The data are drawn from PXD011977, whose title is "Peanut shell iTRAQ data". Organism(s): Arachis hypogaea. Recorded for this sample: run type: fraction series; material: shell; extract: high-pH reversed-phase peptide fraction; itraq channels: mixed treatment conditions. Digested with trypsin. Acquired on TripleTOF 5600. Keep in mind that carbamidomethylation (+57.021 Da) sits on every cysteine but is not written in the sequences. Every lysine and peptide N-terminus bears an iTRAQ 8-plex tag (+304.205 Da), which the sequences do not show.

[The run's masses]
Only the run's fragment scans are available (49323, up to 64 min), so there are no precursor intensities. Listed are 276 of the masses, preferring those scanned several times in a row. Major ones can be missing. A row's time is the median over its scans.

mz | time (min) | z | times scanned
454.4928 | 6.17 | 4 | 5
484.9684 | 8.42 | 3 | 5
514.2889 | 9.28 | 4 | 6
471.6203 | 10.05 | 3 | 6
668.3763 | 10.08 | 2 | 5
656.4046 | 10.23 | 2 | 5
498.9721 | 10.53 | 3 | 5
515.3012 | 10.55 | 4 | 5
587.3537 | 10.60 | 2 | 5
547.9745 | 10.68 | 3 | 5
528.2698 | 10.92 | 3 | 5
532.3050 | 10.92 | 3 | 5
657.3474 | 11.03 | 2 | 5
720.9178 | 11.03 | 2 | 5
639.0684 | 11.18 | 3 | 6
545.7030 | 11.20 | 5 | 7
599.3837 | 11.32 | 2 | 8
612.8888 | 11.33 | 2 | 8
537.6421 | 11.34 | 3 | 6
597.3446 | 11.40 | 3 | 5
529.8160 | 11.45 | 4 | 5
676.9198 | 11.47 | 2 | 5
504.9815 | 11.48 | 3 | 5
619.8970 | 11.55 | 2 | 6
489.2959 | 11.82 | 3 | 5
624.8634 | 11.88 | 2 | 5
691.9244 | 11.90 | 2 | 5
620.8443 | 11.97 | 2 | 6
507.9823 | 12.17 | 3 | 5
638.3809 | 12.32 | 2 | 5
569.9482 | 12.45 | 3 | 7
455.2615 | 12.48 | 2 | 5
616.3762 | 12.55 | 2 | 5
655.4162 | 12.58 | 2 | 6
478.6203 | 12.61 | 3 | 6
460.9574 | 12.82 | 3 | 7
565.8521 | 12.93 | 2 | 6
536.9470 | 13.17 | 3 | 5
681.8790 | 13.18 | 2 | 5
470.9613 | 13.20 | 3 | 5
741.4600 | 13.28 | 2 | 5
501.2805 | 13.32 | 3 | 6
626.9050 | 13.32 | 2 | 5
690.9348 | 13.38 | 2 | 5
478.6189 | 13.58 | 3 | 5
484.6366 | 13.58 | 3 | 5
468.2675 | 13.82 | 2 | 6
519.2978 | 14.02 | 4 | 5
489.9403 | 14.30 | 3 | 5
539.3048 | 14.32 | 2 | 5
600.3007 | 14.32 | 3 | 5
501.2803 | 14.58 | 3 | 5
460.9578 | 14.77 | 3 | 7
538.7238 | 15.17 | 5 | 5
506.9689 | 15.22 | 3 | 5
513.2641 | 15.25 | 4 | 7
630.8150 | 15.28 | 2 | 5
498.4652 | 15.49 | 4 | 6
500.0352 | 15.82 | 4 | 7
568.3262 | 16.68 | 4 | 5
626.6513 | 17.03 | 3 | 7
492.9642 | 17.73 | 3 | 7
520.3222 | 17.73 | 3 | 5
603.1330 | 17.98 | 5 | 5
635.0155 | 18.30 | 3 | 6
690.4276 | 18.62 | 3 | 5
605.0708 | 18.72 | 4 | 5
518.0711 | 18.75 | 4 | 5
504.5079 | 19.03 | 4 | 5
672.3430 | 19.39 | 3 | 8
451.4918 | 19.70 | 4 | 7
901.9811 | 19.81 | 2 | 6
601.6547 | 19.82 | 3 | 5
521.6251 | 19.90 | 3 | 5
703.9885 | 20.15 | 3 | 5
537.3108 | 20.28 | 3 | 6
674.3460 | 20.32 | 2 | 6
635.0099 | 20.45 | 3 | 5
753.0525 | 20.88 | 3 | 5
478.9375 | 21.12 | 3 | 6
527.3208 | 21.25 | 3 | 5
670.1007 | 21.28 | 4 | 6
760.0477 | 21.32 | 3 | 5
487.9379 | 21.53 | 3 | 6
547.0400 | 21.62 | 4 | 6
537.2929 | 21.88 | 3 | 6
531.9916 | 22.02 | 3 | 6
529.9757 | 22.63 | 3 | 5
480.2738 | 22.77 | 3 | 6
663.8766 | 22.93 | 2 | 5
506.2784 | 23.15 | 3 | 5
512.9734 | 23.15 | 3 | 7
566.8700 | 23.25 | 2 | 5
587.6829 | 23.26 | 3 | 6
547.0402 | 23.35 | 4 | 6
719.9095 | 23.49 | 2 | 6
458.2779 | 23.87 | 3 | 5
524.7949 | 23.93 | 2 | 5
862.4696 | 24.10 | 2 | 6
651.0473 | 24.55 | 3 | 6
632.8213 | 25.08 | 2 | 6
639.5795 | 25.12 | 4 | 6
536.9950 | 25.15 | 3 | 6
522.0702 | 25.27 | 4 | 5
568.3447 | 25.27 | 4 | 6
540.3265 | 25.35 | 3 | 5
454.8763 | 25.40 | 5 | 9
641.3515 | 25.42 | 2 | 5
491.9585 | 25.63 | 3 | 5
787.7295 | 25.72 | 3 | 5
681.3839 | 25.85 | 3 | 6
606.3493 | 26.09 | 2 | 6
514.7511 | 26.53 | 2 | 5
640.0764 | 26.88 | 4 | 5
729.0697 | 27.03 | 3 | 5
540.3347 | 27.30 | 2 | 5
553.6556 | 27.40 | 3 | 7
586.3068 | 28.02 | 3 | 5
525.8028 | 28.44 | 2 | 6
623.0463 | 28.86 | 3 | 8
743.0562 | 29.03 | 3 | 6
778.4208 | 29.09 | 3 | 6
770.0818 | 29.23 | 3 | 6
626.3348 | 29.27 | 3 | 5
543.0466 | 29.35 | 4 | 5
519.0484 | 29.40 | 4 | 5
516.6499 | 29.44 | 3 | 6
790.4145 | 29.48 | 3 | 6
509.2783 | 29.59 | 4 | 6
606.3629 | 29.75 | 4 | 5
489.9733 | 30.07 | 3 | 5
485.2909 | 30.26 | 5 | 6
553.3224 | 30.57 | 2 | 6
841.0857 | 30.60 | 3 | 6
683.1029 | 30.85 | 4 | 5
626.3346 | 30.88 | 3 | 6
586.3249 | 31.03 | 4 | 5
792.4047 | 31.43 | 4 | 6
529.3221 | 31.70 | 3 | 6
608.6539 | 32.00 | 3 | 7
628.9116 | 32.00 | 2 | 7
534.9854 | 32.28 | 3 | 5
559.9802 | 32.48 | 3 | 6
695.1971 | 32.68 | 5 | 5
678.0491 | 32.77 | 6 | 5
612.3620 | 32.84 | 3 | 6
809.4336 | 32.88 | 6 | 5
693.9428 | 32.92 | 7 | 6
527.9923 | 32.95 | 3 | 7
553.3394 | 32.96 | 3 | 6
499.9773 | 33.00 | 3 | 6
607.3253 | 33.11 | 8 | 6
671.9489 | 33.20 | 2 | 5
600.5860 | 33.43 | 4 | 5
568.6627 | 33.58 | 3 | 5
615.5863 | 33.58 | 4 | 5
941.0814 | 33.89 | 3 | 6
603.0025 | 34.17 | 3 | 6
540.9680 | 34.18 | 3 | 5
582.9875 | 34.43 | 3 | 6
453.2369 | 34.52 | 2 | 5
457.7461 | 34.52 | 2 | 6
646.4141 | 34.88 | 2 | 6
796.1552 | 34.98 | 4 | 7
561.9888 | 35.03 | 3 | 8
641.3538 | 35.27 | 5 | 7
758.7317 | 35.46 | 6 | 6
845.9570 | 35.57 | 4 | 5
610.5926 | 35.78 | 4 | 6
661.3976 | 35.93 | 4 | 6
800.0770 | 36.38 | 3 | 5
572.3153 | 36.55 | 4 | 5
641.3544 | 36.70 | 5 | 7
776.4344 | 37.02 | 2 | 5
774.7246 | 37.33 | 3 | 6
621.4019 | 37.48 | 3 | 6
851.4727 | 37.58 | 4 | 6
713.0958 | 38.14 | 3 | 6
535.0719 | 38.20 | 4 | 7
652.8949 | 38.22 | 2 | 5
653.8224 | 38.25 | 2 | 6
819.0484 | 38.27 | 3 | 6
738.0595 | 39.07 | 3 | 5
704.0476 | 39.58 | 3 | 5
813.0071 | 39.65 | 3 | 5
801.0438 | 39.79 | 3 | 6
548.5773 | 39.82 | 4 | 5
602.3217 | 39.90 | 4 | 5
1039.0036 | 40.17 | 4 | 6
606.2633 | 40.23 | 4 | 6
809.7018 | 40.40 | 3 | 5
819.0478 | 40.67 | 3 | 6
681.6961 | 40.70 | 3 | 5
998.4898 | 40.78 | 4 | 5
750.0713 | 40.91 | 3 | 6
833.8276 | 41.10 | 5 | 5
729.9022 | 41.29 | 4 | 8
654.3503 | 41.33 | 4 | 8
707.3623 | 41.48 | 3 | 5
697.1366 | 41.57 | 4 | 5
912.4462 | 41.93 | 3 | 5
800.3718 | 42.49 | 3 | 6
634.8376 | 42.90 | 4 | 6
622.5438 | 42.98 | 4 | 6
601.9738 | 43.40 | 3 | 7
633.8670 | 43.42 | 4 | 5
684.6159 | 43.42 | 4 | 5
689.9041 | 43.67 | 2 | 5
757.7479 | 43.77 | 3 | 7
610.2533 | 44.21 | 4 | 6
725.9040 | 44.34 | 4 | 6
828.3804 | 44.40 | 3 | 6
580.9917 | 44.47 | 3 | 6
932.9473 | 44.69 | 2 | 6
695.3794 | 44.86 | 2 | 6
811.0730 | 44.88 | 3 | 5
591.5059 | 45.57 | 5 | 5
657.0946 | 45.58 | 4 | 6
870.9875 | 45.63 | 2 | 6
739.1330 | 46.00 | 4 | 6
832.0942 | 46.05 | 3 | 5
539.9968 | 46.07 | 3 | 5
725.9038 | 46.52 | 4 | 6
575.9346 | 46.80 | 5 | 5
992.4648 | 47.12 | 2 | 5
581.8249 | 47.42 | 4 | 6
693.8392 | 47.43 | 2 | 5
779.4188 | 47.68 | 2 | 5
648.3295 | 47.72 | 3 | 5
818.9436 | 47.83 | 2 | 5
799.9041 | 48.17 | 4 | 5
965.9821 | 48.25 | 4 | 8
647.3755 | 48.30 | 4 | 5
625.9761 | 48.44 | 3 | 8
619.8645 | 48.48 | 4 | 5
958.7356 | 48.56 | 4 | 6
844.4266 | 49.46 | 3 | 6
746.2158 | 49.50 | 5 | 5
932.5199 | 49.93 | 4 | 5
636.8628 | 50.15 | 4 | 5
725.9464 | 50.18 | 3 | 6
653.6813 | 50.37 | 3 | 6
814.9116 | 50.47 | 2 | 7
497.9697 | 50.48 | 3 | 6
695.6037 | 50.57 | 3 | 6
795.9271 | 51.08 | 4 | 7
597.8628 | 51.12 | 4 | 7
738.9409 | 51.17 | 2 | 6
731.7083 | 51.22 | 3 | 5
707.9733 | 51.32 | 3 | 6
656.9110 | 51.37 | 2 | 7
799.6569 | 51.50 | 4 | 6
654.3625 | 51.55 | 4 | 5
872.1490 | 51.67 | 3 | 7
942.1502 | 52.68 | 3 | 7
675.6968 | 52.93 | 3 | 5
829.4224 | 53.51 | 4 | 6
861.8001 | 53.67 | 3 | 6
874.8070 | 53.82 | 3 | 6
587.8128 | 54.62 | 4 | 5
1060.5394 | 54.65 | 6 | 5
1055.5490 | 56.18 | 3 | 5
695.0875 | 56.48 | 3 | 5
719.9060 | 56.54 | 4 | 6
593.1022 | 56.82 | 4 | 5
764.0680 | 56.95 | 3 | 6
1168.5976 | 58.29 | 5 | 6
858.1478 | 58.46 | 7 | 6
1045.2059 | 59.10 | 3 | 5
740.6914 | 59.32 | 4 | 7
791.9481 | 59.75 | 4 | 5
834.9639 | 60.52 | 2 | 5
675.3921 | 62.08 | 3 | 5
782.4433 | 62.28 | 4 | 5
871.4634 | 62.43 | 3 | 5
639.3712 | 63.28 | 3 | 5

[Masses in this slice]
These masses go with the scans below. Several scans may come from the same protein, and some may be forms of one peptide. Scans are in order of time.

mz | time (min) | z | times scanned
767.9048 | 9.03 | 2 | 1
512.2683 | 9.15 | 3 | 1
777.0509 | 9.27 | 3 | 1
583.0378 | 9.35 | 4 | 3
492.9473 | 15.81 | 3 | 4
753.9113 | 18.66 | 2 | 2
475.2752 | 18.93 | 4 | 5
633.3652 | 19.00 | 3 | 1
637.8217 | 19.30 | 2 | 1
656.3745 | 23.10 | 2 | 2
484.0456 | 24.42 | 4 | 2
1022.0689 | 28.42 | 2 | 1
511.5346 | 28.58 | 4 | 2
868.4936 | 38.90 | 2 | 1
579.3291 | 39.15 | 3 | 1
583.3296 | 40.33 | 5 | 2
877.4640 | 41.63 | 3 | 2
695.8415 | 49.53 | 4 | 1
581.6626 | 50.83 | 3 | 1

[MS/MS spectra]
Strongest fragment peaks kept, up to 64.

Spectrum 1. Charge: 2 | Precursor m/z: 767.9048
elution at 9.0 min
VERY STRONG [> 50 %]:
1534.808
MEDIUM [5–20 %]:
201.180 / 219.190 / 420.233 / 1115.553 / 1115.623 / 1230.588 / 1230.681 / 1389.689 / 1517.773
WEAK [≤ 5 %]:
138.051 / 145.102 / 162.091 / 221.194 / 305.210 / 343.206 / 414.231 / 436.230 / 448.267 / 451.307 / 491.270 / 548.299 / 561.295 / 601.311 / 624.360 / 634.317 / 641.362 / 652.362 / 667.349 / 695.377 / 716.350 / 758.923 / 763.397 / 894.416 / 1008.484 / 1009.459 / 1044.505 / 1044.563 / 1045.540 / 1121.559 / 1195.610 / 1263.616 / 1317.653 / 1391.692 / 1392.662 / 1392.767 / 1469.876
First choice: DAGSQMNIAAPR (near certain, 99%)
Peak assignments:
305.210: tag ion
343.206: y3
420.233: b1
491.270: b2
548.299: b3
641.362: y6
763.397: b5
894.416: b6
1008.484: b7
1044.505: y10
1115.553: y11
1121.559: b8
1263.616: b10

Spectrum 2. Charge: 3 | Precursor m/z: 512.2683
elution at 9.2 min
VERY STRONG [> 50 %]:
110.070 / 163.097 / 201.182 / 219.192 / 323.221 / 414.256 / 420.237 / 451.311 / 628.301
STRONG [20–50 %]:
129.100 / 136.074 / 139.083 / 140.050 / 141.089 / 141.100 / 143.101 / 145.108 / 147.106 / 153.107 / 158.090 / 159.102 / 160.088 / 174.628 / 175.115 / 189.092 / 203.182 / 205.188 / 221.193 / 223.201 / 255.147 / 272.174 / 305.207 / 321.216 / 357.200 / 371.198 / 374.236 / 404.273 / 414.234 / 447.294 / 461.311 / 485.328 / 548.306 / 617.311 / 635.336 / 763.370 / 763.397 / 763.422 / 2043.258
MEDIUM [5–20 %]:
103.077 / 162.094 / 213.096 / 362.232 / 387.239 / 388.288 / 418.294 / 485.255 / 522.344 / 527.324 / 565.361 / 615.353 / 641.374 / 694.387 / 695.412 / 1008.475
The same neutral mass as scan 1, at another charge and at about the same time. The peaks in common include that scan's b1, b3, b5, b7 and y6.
First choice: DAGSQMNIAAPR (near certain, 99%)
Peak assignments:
158.090: y1-NH3
255.147: y2-NH3
272.174: y2
414.256: y4
420.237: b1
485.255: y9-H2O 2+
527.324: y5
548.306: b3
617.311: b4-H2O
635.336: b4
641.374: y6
763.397: b5
1008.475: b7

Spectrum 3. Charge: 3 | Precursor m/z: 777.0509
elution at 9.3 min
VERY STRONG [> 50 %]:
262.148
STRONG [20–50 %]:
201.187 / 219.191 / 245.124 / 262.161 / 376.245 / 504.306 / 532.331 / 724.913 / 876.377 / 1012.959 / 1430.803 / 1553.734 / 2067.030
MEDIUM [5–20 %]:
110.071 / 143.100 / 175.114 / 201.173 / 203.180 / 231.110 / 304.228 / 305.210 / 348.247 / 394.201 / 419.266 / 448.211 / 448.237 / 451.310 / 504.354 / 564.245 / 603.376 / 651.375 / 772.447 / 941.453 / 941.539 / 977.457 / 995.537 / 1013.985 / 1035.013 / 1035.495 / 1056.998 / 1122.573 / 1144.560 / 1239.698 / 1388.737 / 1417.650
First choice: AQFSSGLSASGRPSEDADSR (very likely, 90%)
Peak assignments:
175.114: y1
245.124: y2-NH3
262.148: y2
305.210: tag ion
348.247: a1
376.245: b1
448.211: y4
504.306: b2
651.375: b3
876.377: y8
941.453: b16 2+
977.457: y19 2+
995.537: b7

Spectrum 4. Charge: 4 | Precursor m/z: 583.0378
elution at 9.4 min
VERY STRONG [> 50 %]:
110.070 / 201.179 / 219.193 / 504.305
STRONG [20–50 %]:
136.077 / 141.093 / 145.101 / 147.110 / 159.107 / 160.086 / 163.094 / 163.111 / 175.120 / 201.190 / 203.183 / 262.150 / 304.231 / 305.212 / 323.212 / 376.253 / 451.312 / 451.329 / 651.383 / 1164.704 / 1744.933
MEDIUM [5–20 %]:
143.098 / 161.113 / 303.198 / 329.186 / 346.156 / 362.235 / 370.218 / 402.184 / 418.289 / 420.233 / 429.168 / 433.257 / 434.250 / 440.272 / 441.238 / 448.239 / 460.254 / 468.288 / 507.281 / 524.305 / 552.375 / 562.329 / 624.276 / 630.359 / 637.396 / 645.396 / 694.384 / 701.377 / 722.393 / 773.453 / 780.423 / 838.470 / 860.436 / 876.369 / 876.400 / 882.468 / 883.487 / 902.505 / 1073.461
The same neutral mass as scan 3, at another charge and at about the same time. The peaks in common include that scan's b1, b2, b3, y1, y2 and y8.
First choice: AQFSSGLSASGRPSEDADSR (very likely, 90%)
Peak assignments:
175.120: y1
262.150: y2
305.212: tag ion
376.253: b1
504.305: b2
624.276: y12 2+
651.383: b3
876.369: y8
882.468: b6

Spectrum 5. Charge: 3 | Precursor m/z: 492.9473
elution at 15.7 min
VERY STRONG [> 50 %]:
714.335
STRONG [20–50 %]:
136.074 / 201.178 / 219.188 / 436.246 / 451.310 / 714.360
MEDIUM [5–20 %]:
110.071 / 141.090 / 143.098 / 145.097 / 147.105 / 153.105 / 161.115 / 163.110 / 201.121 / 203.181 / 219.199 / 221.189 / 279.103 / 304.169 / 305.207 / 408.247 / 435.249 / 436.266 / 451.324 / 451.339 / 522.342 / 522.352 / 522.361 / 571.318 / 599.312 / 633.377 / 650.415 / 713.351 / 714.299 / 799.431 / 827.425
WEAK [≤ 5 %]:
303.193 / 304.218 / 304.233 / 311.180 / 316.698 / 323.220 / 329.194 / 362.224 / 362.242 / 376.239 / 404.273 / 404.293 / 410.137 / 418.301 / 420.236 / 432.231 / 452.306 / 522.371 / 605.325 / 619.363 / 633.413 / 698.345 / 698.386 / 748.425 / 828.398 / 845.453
First choice: MYDIQAK (near certain, 99%)
Peak assignments:
136.074: imm. Y
436.246: b1
451.324: y1
522.352: y2
571.318: a2
599.312: b2
633.377: y3-NH3
650.415: y3
714.335: b3
799.431: a4
827.425: b4

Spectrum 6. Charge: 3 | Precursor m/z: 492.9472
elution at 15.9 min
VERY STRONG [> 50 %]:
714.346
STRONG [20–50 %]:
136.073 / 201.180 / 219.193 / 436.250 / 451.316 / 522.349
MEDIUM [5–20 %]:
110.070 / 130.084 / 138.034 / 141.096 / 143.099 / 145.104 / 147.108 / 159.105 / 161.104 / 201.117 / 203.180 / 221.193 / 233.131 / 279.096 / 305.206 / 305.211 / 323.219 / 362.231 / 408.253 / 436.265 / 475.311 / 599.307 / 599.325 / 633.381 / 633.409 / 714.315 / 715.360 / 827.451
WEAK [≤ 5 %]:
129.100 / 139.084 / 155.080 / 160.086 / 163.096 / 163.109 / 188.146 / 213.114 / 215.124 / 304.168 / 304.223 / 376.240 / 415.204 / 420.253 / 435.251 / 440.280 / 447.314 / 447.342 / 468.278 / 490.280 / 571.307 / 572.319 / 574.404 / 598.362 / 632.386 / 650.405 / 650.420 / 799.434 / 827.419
Same precursor as scan 5 and at about the same time. The peaks in common include that scan's b1, b2, b3, b4, y1, y2 and y3.
First choice: MYDIQAK (near certain, 99%)
Peak assignments:
136.073: imm. Y
305.211: tag ion
408.253: a1
436.250: b1
451.316: y1
522.349: y2
599.325: b2
633.381: y3-NH3
650.420: y3
714.346: b3
799.434: a4
827.419: b4

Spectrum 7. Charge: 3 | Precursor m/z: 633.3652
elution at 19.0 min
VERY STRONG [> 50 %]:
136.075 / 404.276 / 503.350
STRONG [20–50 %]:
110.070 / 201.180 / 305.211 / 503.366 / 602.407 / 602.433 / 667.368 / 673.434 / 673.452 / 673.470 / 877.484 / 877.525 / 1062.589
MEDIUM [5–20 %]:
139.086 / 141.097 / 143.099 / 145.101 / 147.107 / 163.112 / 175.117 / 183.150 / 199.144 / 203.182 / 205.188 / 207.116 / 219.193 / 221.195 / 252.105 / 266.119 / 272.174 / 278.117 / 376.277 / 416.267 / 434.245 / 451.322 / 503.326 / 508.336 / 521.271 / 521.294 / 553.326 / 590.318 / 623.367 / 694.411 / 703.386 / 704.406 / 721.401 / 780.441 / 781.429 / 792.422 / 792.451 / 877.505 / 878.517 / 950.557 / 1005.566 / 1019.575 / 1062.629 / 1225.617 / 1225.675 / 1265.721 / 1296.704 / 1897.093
First choice: VVVAYGGAPINHQLR (near certain, 99%)
Peak assignments:
110.070: imm. H
136.075: imm. Y
175.117: y1
199.144: internal VV
278.117: internal YGG
404.276: b1
416.267: y3
503.350: b2
553.326: y4
602.407: b3
667.368: y5
673.452: b4
703.386: internal PINHQL
780.441: y6
877.505: y7
950.557: b7
1005.566: y9
1062.589: y10
1296.704: y12

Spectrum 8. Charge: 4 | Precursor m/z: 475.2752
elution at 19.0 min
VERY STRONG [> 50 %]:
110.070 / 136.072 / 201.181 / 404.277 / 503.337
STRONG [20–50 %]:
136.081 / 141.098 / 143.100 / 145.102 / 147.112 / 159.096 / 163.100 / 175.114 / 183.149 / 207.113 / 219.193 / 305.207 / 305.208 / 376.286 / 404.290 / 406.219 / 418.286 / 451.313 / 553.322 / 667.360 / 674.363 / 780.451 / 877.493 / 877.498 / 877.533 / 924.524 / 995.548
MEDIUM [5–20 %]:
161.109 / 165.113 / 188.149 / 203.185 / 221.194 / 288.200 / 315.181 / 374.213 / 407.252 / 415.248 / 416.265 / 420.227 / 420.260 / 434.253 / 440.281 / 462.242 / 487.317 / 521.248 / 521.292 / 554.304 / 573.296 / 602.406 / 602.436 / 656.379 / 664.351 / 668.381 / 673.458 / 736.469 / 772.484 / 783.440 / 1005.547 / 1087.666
The same neutral mass as scan 7, in a different charge state and at about the same time. Recurring here: scan 7's b1, b4, y3, y4, y5, y6, y7 and y9.
First choice: VVVAYGGAPINHQLR (near certain, 99%)
Peak assignments:
110.070: imm. H
288.200: y2
376.286: a1
404.277: b1
416.265: y3
462.242: internal PINH
553.322: y4
667.360: y5
673.458: b4
780.451: y6
877.498: y7
1005.547: y9

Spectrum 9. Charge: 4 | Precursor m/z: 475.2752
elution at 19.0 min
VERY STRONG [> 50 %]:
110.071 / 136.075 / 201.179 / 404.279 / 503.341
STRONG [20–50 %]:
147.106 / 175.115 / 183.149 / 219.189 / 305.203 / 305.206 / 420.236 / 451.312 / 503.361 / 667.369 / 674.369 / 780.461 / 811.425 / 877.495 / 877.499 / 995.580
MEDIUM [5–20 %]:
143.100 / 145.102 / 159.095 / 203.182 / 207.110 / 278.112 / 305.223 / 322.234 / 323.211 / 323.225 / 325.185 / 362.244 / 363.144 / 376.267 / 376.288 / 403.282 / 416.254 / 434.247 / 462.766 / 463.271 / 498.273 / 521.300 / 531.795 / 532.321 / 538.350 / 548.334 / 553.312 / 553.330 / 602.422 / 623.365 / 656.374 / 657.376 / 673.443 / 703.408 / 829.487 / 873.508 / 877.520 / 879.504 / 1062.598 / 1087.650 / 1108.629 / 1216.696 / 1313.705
The same precursor as scan 8 and at about the same time. Recurring here: scan 8's b1, b4, y3, y4, y5, y6 and y7.
First choice: VVVAYGGAPINHQLR (near certain, 99%)
Peak assignments:
110.071: imm. H
136.075: imm. Y
278.112: internal YGG
325.185: internal PIN
376.288: a1
404.279: b1
416.254: y3
503.341: b2
531.795: y10 2+
553.312: y4
602.422: b3
667.369: y5
673.443: b4
780.461: y6
877.499: y7
1062.598: y10

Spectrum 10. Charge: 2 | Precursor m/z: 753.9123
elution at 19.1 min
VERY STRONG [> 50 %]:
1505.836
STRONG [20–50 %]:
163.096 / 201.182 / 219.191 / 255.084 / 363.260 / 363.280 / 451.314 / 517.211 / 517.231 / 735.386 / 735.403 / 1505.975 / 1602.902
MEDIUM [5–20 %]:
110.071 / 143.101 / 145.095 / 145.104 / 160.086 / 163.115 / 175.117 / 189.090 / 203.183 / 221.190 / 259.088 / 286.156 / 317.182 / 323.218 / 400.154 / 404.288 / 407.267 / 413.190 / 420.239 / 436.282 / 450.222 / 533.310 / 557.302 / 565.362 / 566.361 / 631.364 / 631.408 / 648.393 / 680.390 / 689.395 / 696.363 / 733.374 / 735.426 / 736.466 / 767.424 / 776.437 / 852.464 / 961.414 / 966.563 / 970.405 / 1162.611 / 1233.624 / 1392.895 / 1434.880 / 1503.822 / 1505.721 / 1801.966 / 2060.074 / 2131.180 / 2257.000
First choice: unknown

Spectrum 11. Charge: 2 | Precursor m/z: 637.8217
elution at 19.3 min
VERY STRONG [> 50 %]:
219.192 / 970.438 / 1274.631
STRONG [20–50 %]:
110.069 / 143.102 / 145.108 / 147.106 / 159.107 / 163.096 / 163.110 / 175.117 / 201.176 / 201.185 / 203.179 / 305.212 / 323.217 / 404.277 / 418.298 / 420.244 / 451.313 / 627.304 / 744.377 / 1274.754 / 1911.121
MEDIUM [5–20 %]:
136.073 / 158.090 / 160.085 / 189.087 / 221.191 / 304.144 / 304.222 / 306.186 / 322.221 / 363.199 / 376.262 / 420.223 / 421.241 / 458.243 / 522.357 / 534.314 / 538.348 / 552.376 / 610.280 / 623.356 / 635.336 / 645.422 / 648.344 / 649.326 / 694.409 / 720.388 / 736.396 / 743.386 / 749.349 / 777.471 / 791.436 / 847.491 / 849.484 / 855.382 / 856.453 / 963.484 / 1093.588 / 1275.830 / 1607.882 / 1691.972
First choice: not identified

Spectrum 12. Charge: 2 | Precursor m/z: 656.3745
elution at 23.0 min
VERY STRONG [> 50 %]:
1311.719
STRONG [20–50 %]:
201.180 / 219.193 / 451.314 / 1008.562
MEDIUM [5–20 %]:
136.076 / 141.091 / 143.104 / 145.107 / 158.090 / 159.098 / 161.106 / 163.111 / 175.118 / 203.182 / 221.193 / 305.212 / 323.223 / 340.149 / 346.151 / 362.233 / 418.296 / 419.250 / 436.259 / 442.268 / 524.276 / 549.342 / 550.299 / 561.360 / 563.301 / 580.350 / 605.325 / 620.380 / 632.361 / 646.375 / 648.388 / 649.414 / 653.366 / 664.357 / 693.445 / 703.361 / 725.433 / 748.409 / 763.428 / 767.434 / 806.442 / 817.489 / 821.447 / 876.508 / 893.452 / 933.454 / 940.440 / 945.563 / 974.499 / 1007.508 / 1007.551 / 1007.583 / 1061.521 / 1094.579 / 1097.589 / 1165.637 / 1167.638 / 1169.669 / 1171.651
First choice: MIVTTVGMR (toss-up, 45%); MLVTTVGMR (toss-up, 45%)
The I/L forms fit the peaks equally well.
Peak assignments under the best match:
158.090: y1-NH3
175.118: y1
346.151: y3-NH3
436.259: b1
549.342: b2
563.301: y5
664.357: y6
763.428: y7
876.508: y8

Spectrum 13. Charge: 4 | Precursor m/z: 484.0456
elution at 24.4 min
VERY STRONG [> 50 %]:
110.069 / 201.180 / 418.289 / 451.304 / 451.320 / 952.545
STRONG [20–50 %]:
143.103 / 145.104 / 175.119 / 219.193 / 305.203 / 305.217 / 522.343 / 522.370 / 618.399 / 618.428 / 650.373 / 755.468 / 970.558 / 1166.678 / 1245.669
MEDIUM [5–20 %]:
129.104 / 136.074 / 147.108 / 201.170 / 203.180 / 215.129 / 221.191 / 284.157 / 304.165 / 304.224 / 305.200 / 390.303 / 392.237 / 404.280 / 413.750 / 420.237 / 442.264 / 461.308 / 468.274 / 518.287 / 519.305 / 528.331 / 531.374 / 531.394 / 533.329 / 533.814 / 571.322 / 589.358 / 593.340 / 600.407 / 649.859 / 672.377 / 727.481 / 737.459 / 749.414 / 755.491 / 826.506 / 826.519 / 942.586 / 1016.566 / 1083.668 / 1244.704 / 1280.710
First choice: LISHAGSLTNLAK (near certain, 99%)
Peak assignments:
110.069: imm. H
390.303: a1
413.750: b5 2+
418.289: b1
442.264: b6 2+
451.320: y1
468.274: y11 3+
531.374: b2
533.329: b8-H2O 2+
600.407: b3-H2O
737.459: b4-H2O
755.468: b4
826.506: b5
952.545: b7-H2O
970.558: b7
1083.668: b8
1166.678: b9-H2O
1280.710: b10-H2O

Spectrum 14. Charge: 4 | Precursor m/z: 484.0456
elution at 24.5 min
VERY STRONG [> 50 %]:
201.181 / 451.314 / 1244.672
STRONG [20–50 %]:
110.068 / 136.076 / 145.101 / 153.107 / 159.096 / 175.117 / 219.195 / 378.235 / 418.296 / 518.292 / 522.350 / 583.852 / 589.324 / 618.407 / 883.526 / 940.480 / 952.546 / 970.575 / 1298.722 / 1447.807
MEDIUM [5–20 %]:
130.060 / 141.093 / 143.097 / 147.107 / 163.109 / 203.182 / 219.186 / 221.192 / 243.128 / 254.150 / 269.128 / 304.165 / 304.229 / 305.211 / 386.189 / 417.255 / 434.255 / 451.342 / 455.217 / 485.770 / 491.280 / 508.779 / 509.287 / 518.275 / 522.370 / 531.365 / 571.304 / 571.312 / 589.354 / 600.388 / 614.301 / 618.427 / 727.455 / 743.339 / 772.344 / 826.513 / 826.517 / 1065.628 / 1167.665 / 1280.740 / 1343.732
Same precursor as scan 13 and at about the same time. Shared peaks include scan 13's b1, b5, b7 and y1.
First choice: LISHAGSLTNLAK (near certain, 99%)
Peak assignments:
110.068: imm. H
305.211: tag ion
378.235: b4 2+
417.255: y5-NH3 2+
418.296: b1
451.314: y1
522.350: y2
583.852: b9-H2O 2+
600.388: b3-H2O
618.407: b3
826.513: b5
883.526: b6
952.546: b7-H2O
970.575: b7
1065.628: b8-H2O
1280.740: b10-H2O
1298.722: b10

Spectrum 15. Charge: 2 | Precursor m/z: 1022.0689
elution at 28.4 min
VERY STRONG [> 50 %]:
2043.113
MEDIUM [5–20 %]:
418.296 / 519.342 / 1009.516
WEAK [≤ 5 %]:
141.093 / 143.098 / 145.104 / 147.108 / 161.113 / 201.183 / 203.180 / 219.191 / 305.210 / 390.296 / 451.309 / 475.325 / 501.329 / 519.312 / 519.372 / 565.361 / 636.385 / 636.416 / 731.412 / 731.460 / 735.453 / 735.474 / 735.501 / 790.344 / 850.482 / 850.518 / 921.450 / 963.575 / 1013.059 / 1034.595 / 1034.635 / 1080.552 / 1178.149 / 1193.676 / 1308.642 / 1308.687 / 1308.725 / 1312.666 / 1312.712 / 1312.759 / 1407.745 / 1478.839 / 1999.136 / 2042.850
First choice: LTPDYDALDVANK (near certain, 99%)
Peak assignments:
305.210: tag ion
390.296: a1
418.296: b1
451.309: y1
501.329: b2-H2O
519.342: b2
565.361: y2
731.412: b4
735.474: y4
850.482: y5
963.575: y6
1009.516: b6
1013.059: prec-H2O 2+
1034.595: y7
1080.552: b7
1308.642: b9
1312.712: y9
1407.745: b10
2043.113: prec

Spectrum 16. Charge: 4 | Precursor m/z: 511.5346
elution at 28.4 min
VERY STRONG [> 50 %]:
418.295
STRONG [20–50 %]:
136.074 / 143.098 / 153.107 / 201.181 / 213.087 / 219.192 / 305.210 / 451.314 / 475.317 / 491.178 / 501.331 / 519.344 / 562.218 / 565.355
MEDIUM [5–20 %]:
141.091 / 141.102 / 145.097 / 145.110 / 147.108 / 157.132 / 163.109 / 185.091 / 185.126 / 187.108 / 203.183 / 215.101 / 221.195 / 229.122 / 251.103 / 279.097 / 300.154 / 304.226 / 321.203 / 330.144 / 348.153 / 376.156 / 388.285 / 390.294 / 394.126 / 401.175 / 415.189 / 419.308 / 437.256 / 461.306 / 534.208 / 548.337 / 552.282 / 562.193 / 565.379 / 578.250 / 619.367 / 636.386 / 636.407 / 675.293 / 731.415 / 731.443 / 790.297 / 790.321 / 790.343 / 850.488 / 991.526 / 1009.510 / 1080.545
Same neutral mass as scan 15, at another charge and at about the same time. Recurring here: scan 15's b1, b2, b4, b6, b7, y1, y2 and y5.
First choice: LTPDYDALDVANK (near certain, 99%)
Peak assignments:
136.074: imm. Y
300.154: internal DAL
305.210: tag ion
390.294: a1
418.295: b1
451.314: y1
491.178: internal PDYD
501.331: b2-H2O
519.344: b2
548.337: y2-NH3
565.355: y2
619.367: y3-NH3
636.386: y3
675.293: internal PDYDAL
731.415: b4
850.488: y5
1009.510: b6
1080.545: b7

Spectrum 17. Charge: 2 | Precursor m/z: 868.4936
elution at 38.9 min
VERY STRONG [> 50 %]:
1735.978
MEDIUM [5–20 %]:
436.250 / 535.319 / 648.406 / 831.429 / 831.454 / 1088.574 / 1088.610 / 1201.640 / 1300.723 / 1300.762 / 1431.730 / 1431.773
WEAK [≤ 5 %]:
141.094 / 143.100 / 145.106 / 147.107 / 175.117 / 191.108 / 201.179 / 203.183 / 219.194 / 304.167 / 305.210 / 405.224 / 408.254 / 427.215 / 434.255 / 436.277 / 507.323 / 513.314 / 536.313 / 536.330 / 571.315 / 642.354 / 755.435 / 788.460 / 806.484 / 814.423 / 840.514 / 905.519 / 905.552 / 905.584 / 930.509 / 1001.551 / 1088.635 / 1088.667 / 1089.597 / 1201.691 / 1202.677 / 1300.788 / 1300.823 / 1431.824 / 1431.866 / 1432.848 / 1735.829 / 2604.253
First choice: MVISAVPSIEMVR (near certain, 99%)
Peak assignments:
175.117: y1
305.210: tag ion
405.224: y3
408.254: a1
427.215: internal PSIE
436.250: b1
507.323: a2
535.319: b2
642.354: y12-NH3 2+
648.406: b3
788.460: b5-H2O
806.484: b5
814.423: y7-NH3
831.429: y7
905.552: b6
930.509: y8
1001.551: y9
1088.574: y10
1201.640: y11
1300.723: y12

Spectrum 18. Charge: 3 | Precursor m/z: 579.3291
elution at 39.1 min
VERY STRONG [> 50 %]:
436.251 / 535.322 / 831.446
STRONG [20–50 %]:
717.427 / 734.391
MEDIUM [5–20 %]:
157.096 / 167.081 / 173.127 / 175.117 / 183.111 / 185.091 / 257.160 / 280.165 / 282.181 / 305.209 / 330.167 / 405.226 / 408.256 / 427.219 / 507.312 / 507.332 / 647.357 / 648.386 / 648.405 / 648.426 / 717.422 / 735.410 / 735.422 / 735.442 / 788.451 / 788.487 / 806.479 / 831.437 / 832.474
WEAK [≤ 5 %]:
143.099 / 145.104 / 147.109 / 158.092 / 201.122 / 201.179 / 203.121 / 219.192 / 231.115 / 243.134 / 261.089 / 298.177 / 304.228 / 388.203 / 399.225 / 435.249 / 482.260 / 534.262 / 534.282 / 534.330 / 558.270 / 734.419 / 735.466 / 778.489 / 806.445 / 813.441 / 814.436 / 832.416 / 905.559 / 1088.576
Same neutral mass as scan 17, at another charge and at about the same time. Recurring here: scan 17's b2, b3, b5, b6, y1, y3, y7 and y10.
First choice: MVISAVPSIEMVR (near certain, 99%)
Peak assignments:
157.096: internal PS-CO
158.092: y1-NH3
167.081: internal PS-H2O
173.127: internal IS-CO
175.117: y1
183.111: internal IS-H2O
185.091: internal PS
201.122: internal IS
203.121: y3 2+
231.115: internal MV
243.134: internal IE
257.160: y2-NH3
261.089: internal EM
280.165: internal PSI-H2O
298.177: internal PSI
330.167: internal SIE
388.203: y3-NH3
405.226: y3
408.256: a1
427.219: internal PSIE
436.251: b1
507.332: a2
534.262: y4
535.322: b2
647.357: y5
648.405: b3
717.427: b4-H2O
734.391: y6
735.442: b4
788.451: b5-H2O
806.479: b5
813.441: y7-H2O
831.437: y7
905.559: b6
1088.576: y10

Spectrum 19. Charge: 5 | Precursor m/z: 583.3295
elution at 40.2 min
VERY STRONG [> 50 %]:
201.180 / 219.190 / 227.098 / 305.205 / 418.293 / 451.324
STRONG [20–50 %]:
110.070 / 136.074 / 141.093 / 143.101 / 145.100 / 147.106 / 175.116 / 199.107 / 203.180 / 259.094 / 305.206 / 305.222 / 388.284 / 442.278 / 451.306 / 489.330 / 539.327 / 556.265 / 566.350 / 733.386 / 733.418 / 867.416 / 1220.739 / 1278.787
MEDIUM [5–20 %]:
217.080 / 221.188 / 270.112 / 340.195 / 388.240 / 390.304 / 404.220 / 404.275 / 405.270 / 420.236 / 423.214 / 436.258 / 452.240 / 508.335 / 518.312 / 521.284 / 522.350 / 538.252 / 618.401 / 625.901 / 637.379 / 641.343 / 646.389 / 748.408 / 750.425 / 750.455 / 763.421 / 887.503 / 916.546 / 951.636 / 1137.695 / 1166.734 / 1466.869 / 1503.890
First choice: LAEDKIPELTDIVGDEDK (very likely, 90%)
Peak assignments:
390.304: a1
418.293: b1
451.324: y1
489.330: b2
566.350: y2
1278.787: b6

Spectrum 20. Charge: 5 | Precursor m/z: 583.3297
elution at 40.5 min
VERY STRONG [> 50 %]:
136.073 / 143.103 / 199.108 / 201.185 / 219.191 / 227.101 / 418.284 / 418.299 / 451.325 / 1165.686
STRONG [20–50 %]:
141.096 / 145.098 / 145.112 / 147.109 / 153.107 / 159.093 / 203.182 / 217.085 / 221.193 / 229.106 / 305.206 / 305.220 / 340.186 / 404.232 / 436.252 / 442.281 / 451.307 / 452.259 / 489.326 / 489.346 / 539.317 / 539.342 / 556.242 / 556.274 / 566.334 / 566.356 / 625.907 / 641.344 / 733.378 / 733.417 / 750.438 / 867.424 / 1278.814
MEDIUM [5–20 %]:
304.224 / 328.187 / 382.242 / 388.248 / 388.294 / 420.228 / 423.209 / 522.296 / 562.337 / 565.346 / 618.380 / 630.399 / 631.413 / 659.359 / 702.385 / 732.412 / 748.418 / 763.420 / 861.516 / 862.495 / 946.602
The same precursor as scan 19 and at about the same time. Recurring here: that scan's b1, b2, b6, y1 and y2.
First choice: LAEDKIPELTDIVGDEDK (very likely, 90%)
Peak assignments:
418.299: b1
451.325: y1
489.326: b2
566.356: y2
618.380: b3
733.417: b4
867.424: y5
1165.686: b5
1278.814: b6

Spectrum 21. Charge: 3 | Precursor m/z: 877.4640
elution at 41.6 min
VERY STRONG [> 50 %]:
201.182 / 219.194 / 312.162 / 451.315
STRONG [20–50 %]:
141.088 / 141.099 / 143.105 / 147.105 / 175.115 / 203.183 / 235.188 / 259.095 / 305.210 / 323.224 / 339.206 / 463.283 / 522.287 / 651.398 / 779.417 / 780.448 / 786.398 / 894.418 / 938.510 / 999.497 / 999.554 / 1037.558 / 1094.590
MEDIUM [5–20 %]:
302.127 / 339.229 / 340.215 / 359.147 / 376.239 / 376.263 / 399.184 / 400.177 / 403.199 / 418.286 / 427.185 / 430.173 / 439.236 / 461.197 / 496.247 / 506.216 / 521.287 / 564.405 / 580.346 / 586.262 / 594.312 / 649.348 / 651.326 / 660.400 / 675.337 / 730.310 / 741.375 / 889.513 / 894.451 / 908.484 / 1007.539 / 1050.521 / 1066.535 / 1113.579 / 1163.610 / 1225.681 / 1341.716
First choice: ASMGQDLSPVDLINVHQFAQR (very likely, 90%)
Peak assignments:
305.210: tag ion
463.283: b2
521.287: y4
594.312: b3
649.348: y5
779.417: b5
786.398: y6
894.418: b6
999.497: y8
1225.681: y10

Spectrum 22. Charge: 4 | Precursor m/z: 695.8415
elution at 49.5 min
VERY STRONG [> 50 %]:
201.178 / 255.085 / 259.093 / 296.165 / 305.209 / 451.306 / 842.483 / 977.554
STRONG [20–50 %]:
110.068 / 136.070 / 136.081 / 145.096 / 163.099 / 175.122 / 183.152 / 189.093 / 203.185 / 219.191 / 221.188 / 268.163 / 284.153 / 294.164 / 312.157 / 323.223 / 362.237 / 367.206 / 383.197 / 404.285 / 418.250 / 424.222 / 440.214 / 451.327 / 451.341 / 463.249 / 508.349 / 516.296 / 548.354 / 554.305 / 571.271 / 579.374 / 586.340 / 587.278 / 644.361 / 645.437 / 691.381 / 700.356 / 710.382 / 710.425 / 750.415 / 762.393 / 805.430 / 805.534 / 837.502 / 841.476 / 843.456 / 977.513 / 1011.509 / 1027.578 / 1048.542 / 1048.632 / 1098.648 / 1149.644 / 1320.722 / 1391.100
First choice: no peptide assigned

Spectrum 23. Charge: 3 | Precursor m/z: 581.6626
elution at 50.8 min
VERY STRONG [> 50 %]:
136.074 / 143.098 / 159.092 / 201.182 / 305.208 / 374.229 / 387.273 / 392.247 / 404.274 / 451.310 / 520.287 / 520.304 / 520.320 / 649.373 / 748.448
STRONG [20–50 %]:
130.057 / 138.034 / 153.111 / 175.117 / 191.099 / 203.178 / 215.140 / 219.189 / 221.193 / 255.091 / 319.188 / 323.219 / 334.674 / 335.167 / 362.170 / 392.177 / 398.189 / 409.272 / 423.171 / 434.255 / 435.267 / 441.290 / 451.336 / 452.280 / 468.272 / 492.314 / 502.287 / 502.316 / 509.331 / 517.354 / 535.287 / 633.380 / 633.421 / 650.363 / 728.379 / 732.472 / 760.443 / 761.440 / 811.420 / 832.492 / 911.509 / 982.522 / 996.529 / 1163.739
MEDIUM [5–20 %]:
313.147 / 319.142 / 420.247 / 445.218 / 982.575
First choice: SQIQAYVFDVIR (near certain, 99%)
Peak assignments:
136.074: imm. Y
175.117: y1
362.170: internal VFD
387.273: y3
392.247: b1
492.314: a2
502.287: b2-H2O
520.304: b2
633.380: b3
649.373: y5
748.448: y6
761.440: b4
832.492: b5
911.509: y7
982.522: y8

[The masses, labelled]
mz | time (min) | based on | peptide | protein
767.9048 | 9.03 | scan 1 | DAGSQMNIAAPR | RRM domain-containing protein (A0A445BZL7)
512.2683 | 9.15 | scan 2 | DAGSQMNIAAPR | RRM domain-containing protein (A0A445BZL7)
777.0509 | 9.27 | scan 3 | AQFSSGLSASGRPSEDADSR | RRM domain-containing protein (A0A445BZL7)
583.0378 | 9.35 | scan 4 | AQFSSGLSASGRPSEDADSR | RRM domain-containing protein (A0A445BZL7)
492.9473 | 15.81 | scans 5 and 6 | MYDIQAK | 50S ribosomal protein L23, chloroplastic (A0A445BVL1)
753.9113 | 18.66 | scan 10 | not assigned | -
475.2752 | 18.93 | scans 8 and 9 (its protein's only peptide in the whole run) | VVVAYGGAPINHQLR | RNA helicase (A0A445DKD8) (rests on one peptide)
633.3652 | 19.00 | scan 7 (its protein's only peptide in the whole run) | VVVAYGGAPINHQLR | RNA helicase (A0A445DKD8) (rests on one peptide)
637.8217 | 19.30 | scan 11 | not assigned | -
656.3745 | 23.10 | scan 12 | MIVTTVGMR (I or L uncertain) | Calcium-transporting ATPase (A0A445E0J4)
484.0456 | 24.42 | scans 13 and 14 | LISHAGSLTNLAK | Nucleolar protein 56 (A0A444Z111)
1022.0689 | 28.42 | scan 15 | LTPDYDALDVANK | 50S ribosomal protein L23, chloroplastic (A0A445BVL1)
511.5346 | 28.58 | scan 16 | LTPDYDALDVANK | 50S ribosomal protein L23, chloroplastic (A0A445BVL1)
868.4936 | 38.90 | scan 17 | MVISAVPSIEMVR | glutamate-1-semialdehyde 2,1-aminomutase (A0A445E3R9)
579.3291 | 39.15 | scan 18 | MVISAVPSIEMVR | glutamate-1-semialdehyde 2,1-aminomutase (A0A445E3R9)
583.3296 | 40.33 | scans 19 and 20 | LAEDKIPELTDIVGDEDK | Nucleolar protein 56 (A0A444Z111)
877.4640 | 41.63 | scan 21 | ASMGQDLSPVDLINVHQFAQR | Nucleolar protein 56 (A0A444Z111)
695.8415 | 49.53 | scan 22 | not assigned | -
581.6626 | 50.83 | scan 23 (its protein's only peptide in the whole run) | SQIQAYVFDVIR | Band 7 domain-containing protein (A0A445B002) (rests on one peptide)

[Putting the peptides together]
- Scans 1, 2, 3 and 4: 2 peptides of RRM domain-containing protein (Ahy_A08g040332, A0A445BZL7). These scans cover residues 192-203 and 477-496 of its 669 residues.
- Scans 5, 6, 15 and 16: 2 peptides of 50S ribosomal protein L23, chloroplastic (Ahy_A08g039208, A0A445BVL1). These scans cover residues 187-193 and 211-223 of its 227 residues.
- Scans 13, 14, 19, 20 and 21: 3 peptides of Nucleolar protein 56 (Ahy_B05g075329, A0A444Z111). These scans cover residues 244-261, 271-291 and 329-341 of its 611 residues.